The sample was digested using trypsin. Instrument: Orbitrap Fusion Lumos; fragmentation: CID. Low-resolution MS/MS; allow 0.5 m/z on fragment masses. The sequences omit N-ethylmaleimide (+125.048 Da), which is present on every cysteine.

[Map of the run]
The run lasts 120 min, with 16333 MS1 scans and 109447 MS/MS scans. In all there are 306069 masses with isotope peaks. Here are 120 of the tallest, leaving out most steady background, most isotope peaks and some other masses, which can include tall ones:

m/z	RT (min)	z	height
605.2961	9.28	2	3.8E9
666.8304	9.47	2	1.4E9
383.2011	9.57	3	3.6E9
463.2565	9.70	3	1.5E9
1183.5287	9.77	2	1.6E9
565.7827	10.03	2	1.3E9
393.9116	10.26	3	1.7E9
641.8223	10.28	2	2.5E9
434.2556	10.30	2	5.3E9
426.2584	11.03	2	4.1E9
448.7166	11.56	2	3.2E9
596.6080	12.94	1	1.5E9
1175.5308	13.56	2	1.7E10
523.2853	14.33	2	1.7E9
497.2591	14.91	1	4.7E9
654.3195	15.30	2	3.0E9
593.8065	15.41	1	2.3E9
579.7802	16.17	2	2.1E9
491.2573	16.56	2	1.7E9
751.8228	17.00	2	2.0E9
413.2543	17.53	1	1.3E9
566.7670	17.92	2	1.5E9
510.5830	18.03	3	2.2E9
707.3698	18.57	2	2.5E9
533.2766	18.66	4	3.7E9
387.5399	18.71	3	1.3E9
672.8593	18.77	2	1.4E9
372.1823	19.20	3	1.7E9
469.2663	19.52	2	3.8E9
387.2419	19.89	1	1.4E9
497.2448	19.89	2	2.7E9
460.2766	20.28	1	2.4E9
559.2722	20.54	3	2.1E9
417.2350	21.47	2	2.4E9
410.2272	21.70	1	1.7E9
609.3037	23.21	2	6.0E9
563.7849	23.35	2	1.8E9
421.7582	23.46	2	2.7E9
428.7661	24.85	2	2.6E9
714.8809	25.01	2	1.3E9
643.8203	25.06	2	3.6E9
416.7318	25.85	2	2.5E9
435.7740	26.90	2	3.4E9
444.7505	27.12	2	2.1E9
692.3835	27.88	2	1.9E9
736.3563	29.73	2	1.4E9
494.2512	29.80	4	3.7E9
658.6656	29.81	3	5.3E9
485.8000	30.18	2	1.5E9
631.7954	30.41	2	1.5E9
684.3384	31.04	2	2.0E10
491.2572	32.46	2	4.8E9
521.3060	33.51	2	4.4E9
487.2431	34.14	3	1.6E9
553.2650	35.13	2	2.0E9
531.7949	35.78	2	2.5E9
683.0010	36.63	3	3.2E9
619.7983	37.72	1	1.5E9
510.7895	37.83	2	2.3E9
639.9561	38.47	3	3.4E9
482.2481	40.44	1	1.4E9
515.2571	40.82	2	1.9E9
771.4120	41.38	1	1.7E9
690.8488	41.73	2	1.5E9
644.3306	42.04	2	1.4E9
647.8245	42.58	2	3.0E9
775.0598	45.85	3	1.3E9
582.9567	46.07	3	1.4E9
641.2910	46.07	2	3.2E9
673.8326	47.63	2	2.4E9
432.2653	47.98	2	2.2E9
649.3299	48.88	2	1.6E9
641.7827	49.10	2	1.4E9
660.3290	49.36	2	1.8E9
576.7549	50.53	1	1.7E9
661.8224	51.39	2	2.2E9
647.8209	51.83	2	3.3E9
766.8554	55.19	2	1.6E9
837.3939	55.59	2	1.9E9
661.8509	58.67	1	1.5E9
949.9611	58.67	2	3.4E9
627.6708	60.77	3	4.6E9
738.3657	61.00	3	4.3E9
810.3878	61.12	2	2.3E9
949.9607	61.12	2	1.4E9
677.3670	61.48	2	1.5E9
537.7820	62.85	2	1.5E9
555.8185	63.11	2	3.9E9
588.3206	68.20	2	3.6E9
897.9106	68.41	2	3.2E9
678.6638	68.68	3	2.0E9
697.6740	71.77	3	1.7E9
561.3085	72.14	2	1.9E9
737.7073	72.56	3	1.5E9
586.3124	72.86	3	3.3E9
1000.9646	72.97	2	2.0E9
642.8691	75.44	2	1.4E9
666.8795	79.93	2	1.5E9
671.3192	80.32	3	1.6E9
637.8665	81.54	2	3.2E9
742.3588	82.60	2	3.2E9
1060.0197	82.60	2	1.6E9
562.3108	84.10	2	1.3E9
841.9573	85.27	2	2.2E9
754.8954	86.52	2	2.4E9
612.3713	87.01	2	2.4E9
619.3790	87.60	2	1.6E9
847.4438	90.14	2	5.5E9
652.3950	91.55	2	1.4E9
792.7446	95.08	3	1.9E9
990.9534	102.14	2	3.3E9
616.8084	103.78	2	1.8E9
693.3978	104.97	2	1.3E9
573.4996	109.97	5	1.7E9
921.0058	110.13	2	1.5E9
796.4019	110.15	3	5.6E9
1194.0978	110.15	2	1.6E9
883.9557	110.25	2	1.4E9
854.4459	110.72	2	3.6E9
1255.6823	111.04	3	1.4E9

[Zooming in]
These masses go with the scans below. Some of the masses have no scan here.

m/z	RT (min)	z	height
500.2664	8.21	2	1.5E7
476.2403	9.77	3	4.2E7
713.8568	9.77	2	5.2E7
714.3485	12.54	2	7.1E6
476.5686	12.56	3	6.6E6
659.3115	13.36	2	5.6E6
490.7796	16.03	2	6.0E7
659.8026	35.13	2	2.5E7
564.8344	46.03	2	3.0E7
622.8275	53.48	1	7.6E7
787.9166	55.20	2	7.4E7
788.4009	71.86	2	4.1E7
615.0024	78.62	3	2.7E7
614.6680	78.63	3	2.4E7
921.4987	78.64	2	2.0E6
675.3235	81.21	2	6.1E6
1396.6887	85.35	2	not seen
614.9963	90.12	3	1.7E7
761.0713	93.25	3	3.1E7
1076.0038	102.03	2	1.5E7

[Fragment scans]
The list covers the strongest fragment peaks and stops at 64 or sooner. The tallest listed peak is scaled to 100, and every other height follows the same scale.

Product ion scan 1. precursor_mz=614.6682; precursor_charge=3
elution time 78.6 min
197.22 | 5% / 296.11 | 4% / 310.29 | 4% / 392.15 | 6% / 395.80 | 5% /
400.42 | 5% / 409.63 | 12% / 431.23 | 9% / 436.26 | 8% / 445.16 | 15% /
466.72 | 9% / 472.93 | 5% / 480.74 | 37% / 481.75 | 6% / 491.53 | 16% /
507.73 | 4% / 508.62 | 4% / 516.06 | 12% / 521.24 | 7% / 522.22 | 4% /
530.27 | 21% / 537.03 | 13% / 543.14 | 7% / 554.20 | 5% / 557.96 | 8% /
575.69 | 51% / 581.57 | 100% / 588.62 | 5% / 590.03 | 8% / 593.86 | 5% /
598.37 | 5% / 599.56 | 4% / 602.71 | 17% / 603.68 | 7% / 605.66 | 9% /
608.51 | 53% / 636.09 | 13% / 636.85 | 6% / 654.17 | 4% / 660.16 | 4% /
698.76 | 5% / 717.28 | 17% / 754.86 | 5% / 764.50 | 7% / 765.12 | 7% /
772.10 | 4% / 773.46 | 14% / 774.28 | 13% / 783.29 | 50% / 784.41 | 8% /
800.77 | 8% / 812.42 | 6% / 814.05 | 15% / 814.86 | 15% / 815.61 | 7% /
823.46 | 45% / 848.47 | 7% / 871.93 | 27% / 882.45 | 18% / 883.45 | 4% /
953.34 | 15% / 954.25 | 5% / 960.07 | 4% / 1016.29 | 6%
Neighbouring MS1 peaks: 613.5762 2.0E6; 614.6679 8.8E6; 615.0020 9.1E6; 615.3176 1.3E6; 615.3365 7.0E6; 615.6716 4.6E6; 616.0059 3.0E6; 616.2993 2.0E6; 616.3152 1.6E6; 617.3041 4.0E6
Proposed peptides:
- VPVLNGHTAAVFVNFEK | very high
Interpreted peaks:
197.22: b2+
296.11: b3+
409.63: b8++
436.26: b9-H2O++
445.16: b9++
480.74: b10++
530.27: b11++
537.03: y4+
581.57: y16+++
608.51: precursor-H2O+++
636.09: y5+
660.16: y12++
717.28: b7+ or y13++
783.29: y6+
784.41: y6+ isotope
823.46: y15++
848.47: b16++
871.93: y16++
882.45: y7+
883.45: y7+ isotope
953.34: y8+
954.25: y8+ isotope

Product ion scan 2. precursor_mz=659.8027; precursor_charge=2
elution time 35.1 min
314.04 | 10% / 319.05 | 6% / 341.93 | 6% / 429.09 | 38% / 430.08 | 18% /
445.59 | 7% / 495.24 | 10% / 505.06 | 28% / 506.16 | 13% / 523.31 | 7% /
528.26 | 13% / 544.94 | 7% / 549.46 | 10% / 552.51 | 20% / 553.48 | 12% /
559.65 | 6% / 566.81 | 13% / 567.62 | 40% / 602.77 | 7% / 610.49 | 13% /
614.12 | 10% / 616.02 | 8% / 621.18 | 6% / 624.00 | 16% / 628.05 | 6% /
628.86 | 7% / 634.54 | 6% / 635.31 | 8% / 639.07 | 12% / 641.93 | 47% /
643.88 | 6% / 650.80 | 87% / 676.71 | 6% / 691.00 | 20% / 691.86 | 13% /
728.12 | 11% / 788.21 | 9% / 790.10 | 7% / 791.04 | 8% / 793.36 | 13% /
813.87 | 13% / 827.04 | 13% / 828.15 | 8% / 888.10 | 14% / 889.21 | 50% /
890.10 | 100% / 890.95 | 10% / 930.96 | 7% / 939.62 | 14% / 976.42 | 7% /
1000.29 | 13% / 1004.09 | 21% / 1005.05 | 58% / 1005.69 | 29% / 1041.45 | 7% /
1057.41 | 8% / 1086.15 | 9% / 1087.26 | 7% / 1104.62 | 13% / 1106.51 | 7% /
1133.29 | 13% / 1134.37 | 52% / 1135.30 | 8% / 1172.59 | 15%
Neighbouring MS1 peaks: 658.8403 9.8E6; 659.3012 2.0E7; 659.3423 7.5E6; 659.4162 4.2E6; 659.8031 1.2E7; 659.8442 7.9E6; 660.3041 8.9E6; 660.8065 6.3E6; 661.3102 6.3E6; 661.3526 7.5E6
Proposed peptides:
- ILSDPEASEN(deam)DK | high
Interpreted peaks:
314.04: b3+
429.09: b4+
650.80: precursor-H2O++
793.36: y7+
890.10: y8+
890.95: y8+ isotope
1005.05: y9+
1057.41: b10+
1172.59: b11+

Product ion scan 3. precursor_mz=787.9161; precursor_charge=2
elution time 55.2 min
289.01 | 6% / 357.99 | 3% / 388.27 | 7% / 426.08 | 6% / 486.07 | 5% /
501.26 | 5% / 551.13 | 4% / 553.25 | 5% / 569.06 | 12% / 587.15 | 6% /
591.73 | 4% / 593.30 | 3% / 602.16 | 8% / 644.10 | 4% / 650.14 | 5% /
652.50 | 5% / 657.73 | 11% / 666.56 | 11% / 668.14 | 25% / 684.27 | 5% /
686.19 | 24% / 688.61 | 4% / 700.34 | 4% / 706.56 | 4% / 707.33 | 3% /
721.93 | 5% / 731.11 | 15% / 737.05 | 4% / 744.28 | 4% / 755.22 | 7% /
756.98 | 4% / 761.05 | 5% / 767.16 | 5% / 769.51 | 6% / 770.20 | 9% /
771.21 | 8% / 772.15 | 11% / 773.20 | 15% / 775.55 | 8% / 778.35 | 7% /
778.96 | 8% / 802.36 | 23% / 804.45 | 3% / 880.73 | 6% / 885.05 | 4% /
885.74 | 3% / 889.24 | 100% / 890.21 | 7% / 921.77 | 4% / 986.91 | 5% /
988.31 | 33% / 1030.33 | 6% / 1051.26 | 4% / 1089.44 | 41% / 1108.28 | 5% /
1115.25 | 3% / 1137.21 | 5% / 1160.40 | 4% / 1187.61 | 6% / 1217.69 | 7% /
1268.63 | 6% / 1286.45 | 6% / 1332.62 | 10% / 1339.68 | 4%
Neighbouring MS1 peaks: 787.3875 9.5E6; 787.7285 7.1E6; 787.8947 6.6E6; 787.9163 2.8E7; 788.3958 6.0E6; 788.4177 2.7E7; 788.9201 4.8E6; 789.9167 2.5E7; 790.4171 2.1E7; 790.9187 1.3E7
Proposed peptides:
- LEDGATVSAETLVAAK | very high
Interpreted peaks:
289.01: y3+
357.99: b3+
388.27: y4+
486.07: b5+
501.26: y5+
569.06: b6-H2O+
587.15: b6+
602.16: y6+
657.73: y14-H2O++
666.56: y14++
668.14: b7-H2O+
686.19: b7+
731.11: y7+ or y15++
755.22: b8-H2O+
773.20: b8+
802.36: y8+
889.24: y9+
890.21: y9+ isotope
988.31: y10+
1089.44: y11+
1160.40: y12+
1187.61: b12+
1268.63: b13-H2O+
1286.45: b13+
1332.62: y14+

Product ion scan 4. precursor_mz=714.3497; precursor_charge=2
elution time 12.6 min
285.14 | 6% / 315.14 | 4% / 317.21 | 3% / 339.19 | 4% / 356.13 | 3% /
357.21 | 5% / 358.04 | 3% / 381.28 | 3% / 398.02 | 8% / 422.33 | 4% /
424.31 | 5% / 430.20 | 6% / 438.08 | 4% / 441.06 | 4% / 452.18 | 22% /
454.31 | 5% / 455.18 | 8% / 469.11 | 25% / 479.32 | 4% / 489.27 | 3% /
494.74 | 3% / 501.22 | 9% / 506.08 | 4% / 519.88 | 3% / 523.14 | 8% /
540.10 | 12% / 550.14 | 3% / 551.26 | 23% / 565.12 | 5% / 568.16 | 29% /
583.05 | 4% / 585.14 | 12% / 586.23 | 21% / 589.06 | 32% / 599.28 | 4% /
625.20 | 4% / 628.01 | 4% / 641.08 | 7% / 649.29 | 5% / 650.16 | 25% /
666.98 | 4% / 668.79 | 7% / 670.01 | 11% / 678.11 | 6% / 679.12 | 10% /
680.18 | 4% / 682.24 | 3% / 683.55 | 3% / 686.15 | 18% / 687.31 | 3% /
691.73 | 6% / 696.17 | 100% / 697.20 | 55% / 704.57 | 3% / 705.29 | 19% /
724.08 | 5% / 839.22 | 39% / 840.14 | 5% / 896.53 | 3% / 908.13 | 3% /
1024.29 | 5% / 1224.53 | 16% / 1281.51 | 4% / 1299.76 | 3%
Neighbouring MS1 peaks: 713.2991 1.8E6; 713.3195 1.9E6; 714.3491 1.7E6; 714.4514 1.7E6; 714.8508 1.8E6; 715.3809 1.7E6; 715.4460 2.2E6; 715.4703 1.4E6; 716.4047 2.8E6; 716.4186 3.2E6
Proposed peptides:
- RVYTFGN(deam)GQAEGK | very high
Interpreted peaks:
315.14: y3-H2O+
589.06: y6+
649.29: b5-H2O+
650.16: b5-NH3+
686.15: y7-H2O+
687.31: y7-H2O+ isotope
705.29: precursor-H2O++
839.22: b7+
840.14: b7+ isotope
908.13: y9+
1024.29: b9+
1224.53: b11+
1281.51: b12+

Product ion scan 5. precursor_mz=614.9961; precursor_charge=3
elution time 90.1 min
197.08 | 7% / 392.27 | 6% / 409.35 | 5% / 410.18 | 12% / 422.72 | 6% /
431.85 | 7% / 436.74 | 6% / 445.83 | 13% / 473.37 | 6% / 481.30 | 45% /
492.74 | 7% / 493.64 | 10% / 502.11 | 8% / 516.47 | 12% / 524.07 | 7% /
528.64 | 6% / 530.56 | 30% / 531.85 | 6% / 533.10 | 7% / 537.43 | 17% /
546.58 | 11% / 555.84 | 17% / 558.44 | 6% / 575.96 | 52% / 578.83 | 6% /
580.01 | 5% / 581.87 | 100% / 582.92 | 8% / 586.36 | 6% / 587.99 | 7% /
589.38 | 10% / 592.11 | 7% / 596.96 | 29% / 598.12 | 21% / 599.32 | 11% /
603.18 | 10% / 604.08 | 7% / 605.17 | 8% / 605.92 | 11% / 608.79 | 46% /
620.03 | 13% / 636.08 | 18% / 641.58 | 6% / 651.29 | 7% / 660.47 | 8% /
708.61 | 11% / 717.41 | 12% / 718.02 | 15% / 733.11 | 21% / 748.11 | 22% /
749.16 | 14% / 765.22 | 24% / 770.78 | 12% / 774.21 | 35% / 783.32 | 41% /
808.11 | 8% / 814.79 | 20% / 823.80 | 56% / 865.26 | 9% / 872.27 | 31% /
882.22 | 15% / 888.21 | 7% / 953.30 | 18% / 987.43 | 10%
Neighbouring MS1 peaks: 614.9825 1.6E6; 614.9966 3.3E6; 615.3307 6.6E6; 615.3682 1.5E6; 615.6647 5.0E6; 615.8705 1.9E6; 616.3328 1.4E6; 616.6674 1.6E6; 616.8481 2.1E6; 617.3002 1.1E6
Relative to scan 1, this peptide measures about 0.98 Da heavier. Recurring here: that scan's y5+, y6+, y7+, y8+, y12++, y15++, y16++ and y16+++.
Proposed peptides:
- VPVLN(deam)GHTAAVFVNFEK | moderate
Interpreted peaks:
197.08: b2+
410.18: b8++
445.83: b9++
481.30: b10++
516.47: y14+++
524.07: b5+
530.56: b11++
581.87: y16+++
608.79: precursor-H2O+++
636.08: y5+
660.47: y12++
718.02: y13++ or b7+
765.22: y6-H2O+ or y14-H2O++
774.21: y14++
783.32: y6+
814.79: y15-H2O++
823.80: y15++
865.26: y7-NH3+
872.27: y16++
882.22: y7+
953.30: y8+

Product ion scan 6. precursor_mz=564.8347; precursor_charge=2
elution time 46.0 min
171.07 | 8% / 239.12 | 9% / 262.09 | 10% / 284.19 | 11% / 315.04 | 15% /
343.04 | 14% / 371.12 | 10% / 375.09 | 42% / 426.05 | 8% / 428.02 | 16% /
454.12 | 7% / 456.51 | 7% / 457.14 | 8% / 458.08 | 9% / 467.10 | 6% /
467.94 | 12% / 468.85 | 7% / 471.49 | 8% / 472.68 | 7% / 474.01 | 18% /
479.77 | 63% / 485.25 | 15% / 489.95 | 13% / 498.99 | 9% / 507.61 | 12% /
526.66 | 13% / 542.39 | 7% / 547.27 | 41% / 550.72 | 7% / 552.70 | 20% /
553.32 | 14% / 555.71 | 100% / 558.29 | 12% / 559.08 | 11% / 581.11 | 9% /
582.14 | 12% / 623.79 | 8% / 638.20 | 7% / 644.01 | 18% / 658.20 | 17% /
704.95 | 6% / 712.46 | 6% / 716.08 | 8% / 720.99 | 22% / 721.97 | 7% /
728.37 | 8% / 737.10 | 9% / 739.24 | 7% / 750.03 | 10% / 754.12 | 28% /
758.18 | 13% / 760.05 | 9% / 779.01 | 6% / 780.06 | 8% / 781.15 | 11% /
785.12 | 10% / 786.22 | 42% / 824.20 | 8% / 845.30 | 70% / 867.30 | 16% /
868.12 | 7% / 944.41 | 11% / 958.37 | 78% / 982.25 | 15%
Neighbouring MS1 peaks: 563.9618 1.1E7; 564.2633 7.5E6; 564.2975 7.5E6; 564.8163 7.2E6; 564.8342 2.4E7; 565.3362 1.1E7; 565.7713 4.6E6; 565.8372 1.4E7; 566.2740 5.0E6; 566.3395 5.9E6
Proposed peptides:
- AVISNGLVLDK | very high
Interpreted peaks:
171.07: b2+
262.09: y2+
284.19: b3+
343.04: a4+
371.12: b4+
375.09: y3+
467.10: b5-H2O+
467.94: b5-NH3+
474.01: y4+
479.77: y9++
555.71: precursor-H2O++
638.20: b7-NH3+
644.01: y6+
737.10: b8-NH3+
754.12: b8+
758.18: y7+
845.30: y8+
867.30: b9+
868.12: b9+ isotope
958.37: y9+
982.25: b10+

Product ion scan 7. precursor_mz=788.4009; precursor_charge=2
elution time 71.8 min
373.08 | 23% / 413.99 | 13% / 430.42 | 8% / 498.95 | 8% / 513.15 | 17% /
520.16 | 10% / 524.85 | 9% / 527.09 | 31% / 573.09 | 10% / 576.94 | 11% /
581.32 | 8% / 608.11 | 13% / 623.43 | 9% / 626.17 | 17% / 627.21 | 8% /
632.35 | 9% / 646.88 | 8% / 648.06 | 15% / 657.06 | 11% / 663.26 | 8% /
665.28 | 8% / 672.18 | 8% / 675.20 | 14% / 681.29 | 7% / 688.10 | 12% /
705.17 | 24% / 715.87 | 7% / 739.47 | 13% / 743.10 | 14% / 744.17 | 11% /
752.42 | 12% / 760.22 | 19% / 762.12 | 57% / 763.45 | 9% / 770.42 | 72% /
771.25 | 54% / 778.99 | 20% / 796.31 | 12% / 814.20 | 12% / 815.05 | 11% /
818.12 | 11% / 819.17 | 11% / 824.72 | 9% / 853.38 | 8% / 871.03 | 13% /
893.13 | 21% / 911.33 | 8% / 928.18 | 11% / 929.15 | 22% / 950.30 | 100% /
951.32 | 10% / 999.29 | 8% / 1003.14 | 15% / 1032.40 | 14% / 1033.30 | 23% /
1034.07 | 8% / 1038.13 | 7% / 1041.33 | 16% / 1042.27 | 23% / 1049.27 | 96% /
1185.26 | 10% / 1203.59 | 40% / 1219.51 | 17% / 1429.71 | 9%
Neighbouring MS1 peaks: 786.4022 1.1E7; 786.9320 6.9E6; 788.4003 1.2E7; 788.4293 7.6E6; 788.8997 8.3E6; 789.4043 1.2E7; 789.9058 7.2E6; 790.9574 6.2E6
Proposed peptides:
- IGDAGIVGMGGAGFPTR | very high
Interpreted peaks:
373.08: y3+
413.99: b5+
520.16: y4+
527.09: b6+
576.94: y5+
608.11: b7-H2O+
626.17: b7+
627.21: b7+ isotope
648.06: y6+
665.28: b8-H2O+
688.10: y7-NH3+
705.17: y7+
762.12: y8+
796.31: b9-H2O+
814.20: b9+
853.38: b10-H2O+
893.13: y9+
911.33: b11-NH3+
928.18: b11+
950.30: y10+
951.32: y10+ isotope
999.29: b12+
1032.40: y11-NH3+
1038.13: b13-H2O+
1049.27: y11+
1185.26: b14-H2O+
1203.59: b14+
1219.51: y13+

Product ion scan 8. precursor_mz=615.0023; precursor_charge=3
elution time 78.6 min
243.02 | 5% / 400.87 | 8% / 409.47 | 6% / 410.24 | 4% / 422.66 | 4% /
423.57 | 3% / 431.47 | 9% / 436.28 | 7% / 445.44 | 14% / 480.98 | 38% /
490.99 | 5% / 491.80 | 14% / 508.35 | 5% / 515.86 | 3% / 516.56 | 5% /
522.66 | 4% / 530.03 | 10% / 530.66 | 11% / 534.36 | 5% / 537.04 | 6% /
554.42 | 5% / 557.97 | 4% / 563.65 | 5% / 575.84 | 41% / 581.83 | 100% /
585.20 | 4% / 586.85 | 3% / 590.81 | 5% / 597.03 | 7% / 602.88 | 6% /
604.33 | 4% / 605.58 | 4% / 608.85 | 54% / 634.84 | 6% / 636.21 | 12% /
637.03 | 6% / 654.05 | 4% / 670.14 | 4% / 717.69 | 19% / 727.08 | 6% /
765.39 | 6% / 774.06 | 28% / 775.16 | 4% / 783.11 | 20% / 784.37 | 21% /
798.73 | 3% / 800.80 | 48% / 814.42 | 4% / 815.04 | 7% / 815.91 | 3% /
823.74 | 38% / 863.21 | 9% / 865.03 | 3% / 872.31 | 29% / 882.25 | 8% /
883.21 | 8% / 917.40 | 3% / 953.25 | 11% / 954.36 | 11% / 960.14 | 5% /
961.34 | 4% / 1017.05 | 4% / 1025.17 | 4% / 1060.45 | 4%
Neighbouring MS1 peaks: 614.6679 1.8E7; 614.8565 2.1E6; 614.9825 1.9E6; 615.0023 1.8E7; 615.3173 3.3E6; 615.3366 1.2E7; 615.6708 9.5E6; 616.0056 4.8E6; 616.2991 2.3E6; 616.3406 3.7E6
Compared with scan 1, the neutral mass is about 1.00 Da heavier. Recurring here: scan 1's b11++, y4+, y5+, y6+, y7+, y8+, y15++ and y16+++.
Proposed peptides:
- VPVLN(deam)GHTAAVFVNFEK | moderate
- VPVLNGHTAAVFVNFEK at M+1 | very low
Deamidation and a 13C precursor both add about 1 Da.
Interpreted peaks (best match):
445.44: b9++
480.98: b10++
530.66: b11++
537.04: y4+
581.83: y16+++
604.33: b12++
608.85: precursor-H2O+++
636.21: y5+
637.03: y5+ isotope
717.69: y13++
774.06: y14++
783.11: y6+
784.37: b15++
823.74: y15++
863.21: y16-H2O++
872.31: y16++ or b9-H2O+
882.25: y7+
953.25: y8+
1060.45: b11+

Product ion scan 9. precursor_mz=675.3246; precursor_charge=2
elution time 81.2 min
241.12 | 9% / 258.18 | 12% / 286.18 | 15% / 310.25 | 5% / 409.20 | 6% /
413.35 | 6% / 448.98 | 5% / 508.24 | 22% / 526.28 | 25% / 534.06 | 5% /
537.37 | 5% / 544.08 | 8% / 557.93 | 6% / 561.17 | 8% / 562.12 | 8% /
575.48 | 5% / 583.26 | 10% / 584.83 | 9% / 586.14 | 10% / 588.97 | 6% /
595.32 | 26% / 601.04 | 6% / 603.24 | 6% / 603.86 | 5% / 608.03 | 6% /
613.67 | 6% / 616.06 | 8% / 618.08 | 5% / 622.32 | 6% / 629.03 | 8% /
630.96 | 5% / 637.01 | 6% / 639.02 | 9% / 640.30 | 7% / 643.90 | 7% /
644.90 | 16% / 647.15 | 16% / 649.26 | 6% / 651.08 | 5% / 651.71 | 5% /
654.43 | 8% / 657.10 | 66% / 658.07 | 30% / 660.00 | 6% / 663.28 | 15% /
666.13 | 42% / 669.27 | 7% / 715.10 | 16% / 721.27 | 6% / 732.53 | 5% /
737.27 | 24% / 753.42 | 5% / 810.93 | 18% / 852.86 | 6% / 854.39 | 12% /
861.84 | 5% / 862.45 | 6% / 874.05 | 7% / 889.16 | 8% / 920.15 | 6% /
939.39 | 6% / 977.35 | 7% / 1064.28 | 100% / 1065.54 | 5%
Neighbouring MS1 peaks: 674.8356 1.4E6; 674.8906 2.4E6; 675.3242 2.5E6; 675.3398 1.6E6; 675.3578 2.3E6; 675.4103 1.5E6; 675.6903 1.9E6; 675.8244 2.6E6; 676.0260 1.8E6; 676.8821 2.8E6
Proposed peptides:
- WVSDFEYLYK | very high
Interpreted peaks:
258.18: a2+
286.18: b2+
586.14: y4+
666.13: precursor-H2O++
715.10: y5+
977.35: y7+
1064.28: y8+

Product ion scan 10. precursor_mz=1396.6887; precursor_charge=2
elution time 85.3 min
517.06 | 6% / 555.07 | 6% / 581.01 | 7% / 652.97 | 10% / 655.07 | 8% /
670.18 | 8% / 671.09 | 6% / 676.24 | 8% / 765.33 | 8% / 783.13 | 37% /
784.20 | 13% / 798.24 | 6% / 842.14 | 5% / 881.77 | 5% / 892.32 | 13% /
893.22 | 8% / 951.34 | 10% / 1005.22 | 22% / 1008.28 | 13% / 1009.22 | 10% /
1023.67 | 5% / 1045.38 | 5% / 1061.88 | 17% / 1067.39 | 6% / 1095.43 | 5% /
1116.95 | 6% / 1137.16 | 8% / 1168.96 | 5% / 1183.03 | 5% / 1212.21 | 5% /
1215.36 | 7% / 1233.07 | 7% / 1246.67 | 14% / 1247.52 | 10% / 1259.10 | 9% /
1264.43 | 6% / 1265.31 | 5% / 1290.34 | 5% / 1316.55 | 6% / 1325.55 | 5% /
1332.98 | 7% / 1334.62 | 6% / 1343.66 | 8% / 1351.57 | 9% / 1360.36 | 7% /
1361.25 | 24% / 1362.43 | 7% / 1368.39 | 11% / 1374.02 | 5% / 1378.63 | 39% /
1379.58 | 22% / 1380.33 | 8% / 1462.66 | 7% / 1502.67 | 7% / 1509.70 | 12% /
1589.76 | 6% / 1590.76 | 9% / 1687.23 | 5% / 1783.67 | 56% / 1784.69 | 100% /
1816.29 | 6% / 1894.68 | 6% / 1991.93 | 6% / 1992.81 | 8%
Proposed peptides:
- ALQDLEIPQPPGATATN(deam)EEEAVANANK | low
- ALQDLEIPQPPGATATNEEEAVANANK at M+1 | very low
- ALQDLEIPQPPGATATNEEEAVAN(deam)ANK | very low
- ALQDLEIPQPPGATATNEEEAVANAN(deam)K | very low
Deamidation and a 13C precursor both add about 1 Da.
Interpreted peaks (best match):
517.06: y5+
652.97: b6-NH3+
670.18: b6+
765.33: b7-H2O+
783.13: b7+
784.20: b7+ isotope
798.24: y8-H2O+
1005.22: y20++
1008.28: b9+
1009.22: b9+ isotope
1061.88: y21++
1183.03: y23++
1290.34: y12+
1361.25: y13+ or y26++
1462.66: y14+
1502.67: b15+
1590.76: y16+
1784.69: y18+
1894.68: y19-H2O+
1991.93: y20-H2O+
1992.81: y20-NH3+

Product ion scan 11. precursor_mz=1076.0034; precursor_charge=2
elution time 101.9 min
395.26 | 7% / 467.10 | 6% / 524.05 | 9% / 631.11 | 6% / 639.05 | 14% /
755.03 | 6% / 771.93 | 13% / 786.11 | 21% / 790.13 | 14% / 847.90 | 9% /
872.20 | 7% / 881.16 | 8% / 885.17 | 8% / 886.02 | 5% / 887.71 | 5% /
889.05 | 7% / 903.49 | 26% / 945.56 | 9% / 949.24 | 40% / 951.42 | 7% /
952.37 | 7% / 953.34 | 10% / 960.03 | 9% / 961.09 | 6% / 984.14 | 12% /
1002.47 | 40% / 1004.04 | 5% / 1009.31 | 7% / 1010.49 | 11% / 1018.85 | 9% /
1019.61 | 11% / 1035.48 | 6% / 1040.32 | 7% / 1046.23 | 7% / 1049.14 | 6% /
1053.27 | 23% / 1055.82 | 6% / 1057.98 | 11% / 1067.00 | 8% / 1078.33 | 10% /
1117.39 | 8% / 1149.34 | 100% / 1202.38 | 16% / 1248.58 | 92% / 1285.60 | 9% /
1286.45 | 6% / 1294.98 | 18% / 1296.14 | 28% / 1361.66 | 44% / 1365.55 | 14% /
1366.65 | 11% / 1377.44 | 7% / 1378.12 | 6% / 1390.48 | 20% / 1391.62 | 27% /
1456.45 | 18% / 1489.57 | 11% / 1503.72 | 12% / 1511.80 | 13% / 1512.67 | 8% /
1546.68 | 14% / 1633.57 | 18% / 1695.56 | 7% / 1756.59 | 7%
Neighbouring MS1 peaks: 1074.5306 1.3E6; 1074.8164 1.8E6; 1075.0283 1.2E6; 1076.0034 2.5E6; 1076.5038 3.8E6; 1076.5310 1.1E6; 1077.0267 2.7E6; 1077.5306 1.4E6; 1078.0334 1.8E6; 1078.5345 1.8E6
Proposed peptides:
- IFEQSGGAIVAEYFDEGYR | very high
Interpreted peaks:
395.26: y3+
524.05: y4+
639.05: y5+
786.11: y6+
790.13: b8+
881.16: y16++
885.17: b9-H2O+
886.02: b9-H2O+ isotope
903.49: b9+
949.24: y7+
1002.47: b10+
1010.49: y18-H2O++
1019.61: y18++
1067.00: precursor-H2O++
1078.33: y8+
1149.34: y9+
1202.38: b12+
1248.58: y10+
1361.66: y11+
1365.55: b13+
1366.65: b13+ isotope
1489.57: y13+
1546.68: y14+
1633.57: y15+
1756.59: b16+

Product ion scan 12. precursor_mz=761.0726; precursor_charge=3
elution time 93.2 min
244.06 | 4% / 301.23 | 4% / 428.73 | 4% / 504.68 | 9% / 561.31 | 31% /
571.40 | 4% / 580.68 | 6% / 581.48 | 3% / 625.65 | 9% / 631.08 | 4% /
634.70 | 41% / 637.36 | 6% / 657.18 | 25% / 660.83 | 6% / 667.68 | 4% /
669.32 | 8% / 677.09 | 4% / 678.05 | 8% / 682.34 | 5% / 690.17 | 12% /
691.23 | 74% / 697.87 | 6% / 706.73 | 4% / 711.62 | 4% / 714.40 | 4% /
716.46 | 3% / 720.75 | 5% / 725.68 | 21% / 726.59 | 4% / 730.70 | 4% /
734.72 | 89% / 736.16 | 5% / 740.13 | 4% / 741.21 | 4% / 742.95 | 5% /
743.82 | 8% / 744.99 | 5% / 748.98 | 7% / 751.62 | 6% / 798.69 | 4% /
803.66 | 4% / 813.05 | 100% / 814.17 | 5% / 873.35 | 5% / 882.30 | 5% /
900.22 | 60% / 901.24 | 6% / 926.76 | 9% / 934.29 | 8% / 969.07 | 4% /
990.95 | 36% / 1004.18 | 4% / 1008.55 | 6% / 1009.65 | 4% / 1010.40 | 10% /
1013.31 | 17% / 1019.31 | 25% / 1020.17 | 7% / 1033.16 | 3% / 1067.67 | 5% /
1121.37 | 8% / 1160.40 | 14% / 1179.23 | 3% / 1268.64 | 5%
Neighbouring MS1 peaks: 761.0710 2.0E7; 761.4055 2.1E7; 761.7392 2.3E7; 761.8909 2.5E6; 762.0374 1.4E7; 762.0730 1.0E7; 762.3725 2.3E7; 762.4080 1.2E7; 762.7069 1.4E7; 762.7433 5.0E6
Proposed peptides:
- LRPVESPTAGIFLSGVCQGPK | very high
Interpreted peaks:
244.06: y2+
504.68: b10++
561.31: b11++
580.68: y10++
625.65: b12-H2O++
634.70: b12++
637.36: y11++
657.18: y5+
691.23: b13++
725.68: b14-H2O++
734.72: b14++
751.62: y14++
813.05: b16++
882.30: y8-H2O+
900.22: y8+
901.24: y8+ isotope
926.76: b17++
934.29: b9-NH3+
990.95: b18++
1010.40: b19-H2O++
1013.31: y9+
1019.31: b19++
1121.37: b11+
1160.40: y10+
1268.64: b12+

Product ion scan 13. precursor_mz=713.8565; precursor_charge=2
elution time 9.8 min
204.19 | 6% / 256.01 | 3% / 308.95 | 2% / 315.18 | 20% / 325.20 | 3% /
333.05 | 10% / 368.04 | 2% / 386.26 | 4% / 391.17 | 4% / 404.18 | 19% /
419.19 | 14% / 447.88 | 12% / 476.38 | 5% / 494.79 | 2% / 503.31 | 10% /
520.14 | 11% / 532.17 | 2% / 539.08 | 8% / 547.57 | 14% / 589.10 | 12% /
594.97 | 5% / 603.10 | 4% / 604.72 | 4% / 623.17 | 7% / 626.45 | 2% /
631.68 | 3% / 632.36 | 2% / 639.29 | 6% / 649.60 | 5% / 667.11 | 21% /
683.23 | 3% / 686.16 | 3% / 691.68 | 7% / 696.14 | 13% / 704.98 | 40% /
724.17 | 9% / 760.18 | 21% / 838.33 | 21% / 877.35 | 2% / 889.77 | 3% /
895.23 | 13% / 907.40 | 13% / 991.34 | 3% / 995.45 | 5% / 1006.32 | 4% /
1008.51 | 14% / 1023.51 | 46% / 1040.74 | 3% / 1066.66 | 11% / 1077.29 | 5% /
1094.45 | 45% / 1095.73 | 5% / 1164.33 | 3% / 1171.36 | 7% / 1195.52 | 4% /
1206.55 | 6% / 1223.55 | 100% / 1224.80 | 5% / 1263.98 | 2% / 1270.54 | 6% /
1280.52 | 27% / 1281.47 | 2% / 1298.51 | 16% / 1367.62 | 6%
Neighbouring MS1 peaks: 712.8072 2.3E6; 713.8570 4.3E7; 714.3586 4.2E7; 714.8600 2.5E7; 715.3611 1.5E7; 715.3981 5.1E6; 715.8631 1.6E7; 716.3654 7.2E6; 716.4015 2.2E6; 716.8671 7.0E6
Proposed peptides:
- RVYTFGNGQAEGK | very high
Interpreted peaks:
204.19: y2+
256.01: b2+
315.18: y3-H2O+
333.05: y3+
386.26: y4-H2O+
391.17: a3+
404.18: y4+
419.19: b3+
503.31: b4-NH3+
520.14: b4+
532.17: y5+
589.10: y6+
639.29: a5+
667.11: b5+
686.16: y7-NH3+
704.98: precursor-H2O++
724.17: b6+
760.18: y8+
838.33: b7+
877.35: b8-H2O+
895.23: b8+
907.40: y9+
991.34: y10-NH3+
995.45: a9+
1006.32: b9-NH3+
1008.51: y10+
1023.51: b9+
1077.29: b10-NH3+
1094.45: b10+
1171.36: y11+
1195.52: a11+
1206.55: b11-NH3+
1223.55: b11+
1270.54: y12+
1280.52: b12+
1281.47: b12+ isotope

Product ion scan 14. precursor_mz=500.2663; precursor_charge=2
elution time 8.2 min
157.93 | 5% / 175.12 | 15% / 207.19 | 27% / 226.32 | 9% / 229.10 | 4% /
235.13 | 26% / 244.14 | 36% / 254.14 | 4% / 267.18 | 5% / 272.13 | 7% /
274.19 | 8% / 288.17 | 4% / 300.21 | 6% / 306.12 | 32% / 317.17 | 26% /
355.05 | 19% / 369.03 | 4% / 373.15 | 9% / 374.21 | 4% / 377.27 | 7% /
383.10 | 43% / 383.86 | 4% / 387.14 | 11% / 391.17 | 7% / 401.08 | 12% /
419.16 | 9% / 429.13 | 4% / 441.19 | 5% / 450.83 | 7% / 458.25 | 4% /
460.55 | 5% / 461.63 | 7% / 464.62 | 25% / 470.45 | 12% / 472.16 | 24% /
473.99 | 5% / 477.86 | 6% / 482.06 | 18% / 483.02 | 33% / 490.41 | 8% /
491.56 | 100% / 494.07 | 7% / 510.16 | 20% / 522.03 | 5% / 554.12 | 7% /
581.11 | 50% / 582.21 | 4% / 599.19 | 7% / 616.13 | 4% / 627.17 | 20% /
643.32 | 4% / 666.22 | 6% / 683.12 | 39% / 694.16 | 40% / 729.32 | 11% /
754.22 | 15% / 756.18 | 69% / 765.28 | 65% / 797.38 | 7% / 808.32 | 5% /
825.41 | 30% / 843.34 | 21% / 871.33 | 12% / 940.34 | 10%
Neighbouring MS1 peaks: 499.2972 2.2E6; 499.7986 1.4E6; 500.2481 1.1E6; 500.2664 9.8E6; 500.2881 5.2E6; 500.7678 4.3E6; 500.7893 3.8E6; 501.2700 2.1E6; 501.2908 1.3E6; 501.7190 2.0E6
Proposed peptides:
- AYALAHEPK | very high
Interpreted peaks:
235.13: b2+
244.14: y2+
288.17: b3-H2O+
306.12: b3+
355.05: y3-H2O+
373.15: y3+
383.10: y7++
391.17: a4+
401.08: b4-H2O+
419.16: b4+
464.62: y8++
472.16: b5-H2O+
491.56: precursor-H2O++
510.16: y4+
581.11: y5+
582.21: y5+ isotope
599.19: a6+
627.17: b6+
694.16: y6+
756.18: b7+
765.28: y7+

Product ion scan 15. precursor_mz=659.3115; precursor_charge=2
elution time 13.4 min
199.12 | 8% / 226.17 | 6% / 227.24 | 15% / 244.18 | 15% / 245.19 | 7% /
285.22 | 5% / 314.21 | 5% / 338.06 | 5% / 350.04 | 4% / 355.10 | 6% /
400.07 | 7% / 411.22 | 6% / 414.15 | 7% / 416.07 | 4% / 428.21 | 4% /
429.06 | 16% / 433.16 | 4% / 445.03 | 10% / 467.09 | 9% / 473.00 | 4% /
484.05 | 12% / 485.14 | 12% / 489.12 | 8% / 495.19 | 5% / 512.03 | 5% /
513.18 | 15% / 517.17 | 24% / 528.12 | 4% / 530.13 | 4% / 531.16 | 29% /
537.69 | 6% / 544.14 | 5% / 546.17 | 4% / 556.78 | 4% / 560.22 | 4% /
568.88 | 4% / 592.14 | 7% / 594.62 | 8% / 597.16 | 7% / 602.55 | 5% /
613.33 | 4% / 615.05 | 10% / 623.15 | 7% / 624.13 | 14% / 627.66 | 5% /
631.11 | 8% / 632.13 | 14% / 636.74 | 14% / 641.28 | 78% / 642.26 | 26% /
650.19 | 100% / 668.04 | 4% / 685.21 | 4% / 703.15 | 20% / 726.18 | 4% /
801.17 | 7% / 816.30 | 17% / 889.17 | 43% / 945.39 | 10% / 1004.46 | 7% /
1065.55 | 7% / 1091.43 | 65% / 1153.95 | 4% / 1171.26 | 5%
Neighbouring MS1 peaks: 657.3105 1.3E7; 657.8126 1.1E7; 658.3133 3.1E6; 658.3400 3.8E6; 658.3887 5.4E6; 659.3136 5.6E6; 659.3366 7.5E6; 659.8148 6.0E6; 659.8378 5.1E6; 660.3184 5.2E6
Proposed peptides:
- ILSDPEASENDK | very high
Interpreted peaks:
199.12: a2+
227.24: b2+
244.18: y2-H2O+
314.21: b3+
411.22: b4-H2O+
429.06: b4+
445.03: y8++
546.17: y10++
592.14: y5+
650.19: precursor-H2O++
726.18: b7+
889.17: y8+
1004.46: y9+
1091.43: y10+
1171.26: b11+

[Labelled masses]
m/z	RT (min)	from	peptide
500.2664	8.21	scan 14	AYALAHEPK
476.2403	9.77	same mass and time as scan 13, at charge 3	RVYTFGNGQAEGK
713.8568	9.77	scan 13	RVYTFGNGQAEGK
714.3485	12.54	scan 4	RVYTFGN(deam)GQAEGK
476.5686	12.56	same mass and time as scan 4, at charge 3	RVYTFGN(deam)GQAEGK
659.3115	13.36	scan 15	ILSDPEASENDK
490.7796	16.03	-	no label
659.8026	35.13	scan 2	ILSDPEASEN(deam)DK
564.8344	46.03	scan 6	AVISNGLVLDK
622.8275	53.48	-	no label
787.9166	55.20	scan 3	LEDGATVSAETLVAAK
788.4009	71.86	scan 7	IGDAGIVGMGGAGFPTR
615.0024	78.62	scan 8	VPVLN(deam)GHTAAVFVNFEK (uncertain)
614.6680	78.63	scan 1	VPVLNGHTAAVFVNFEK
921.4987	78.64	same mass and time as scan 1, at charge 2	VPVLNGHTAAVFVNFEK
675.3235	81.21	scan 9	WVSDFEYLYK
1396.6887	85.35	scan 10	ALQDLEIPQPPGATATN(deam)EEEAVANANK (uncertain)
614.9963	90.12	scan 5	VPVLN(deam)GHTAAVFVNFEK (uncertain)
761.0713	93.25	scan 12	LRPVESPTAGIFLSGVCQGPK
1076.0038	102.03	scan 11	IFEQSGGAIVAEYFDEGYR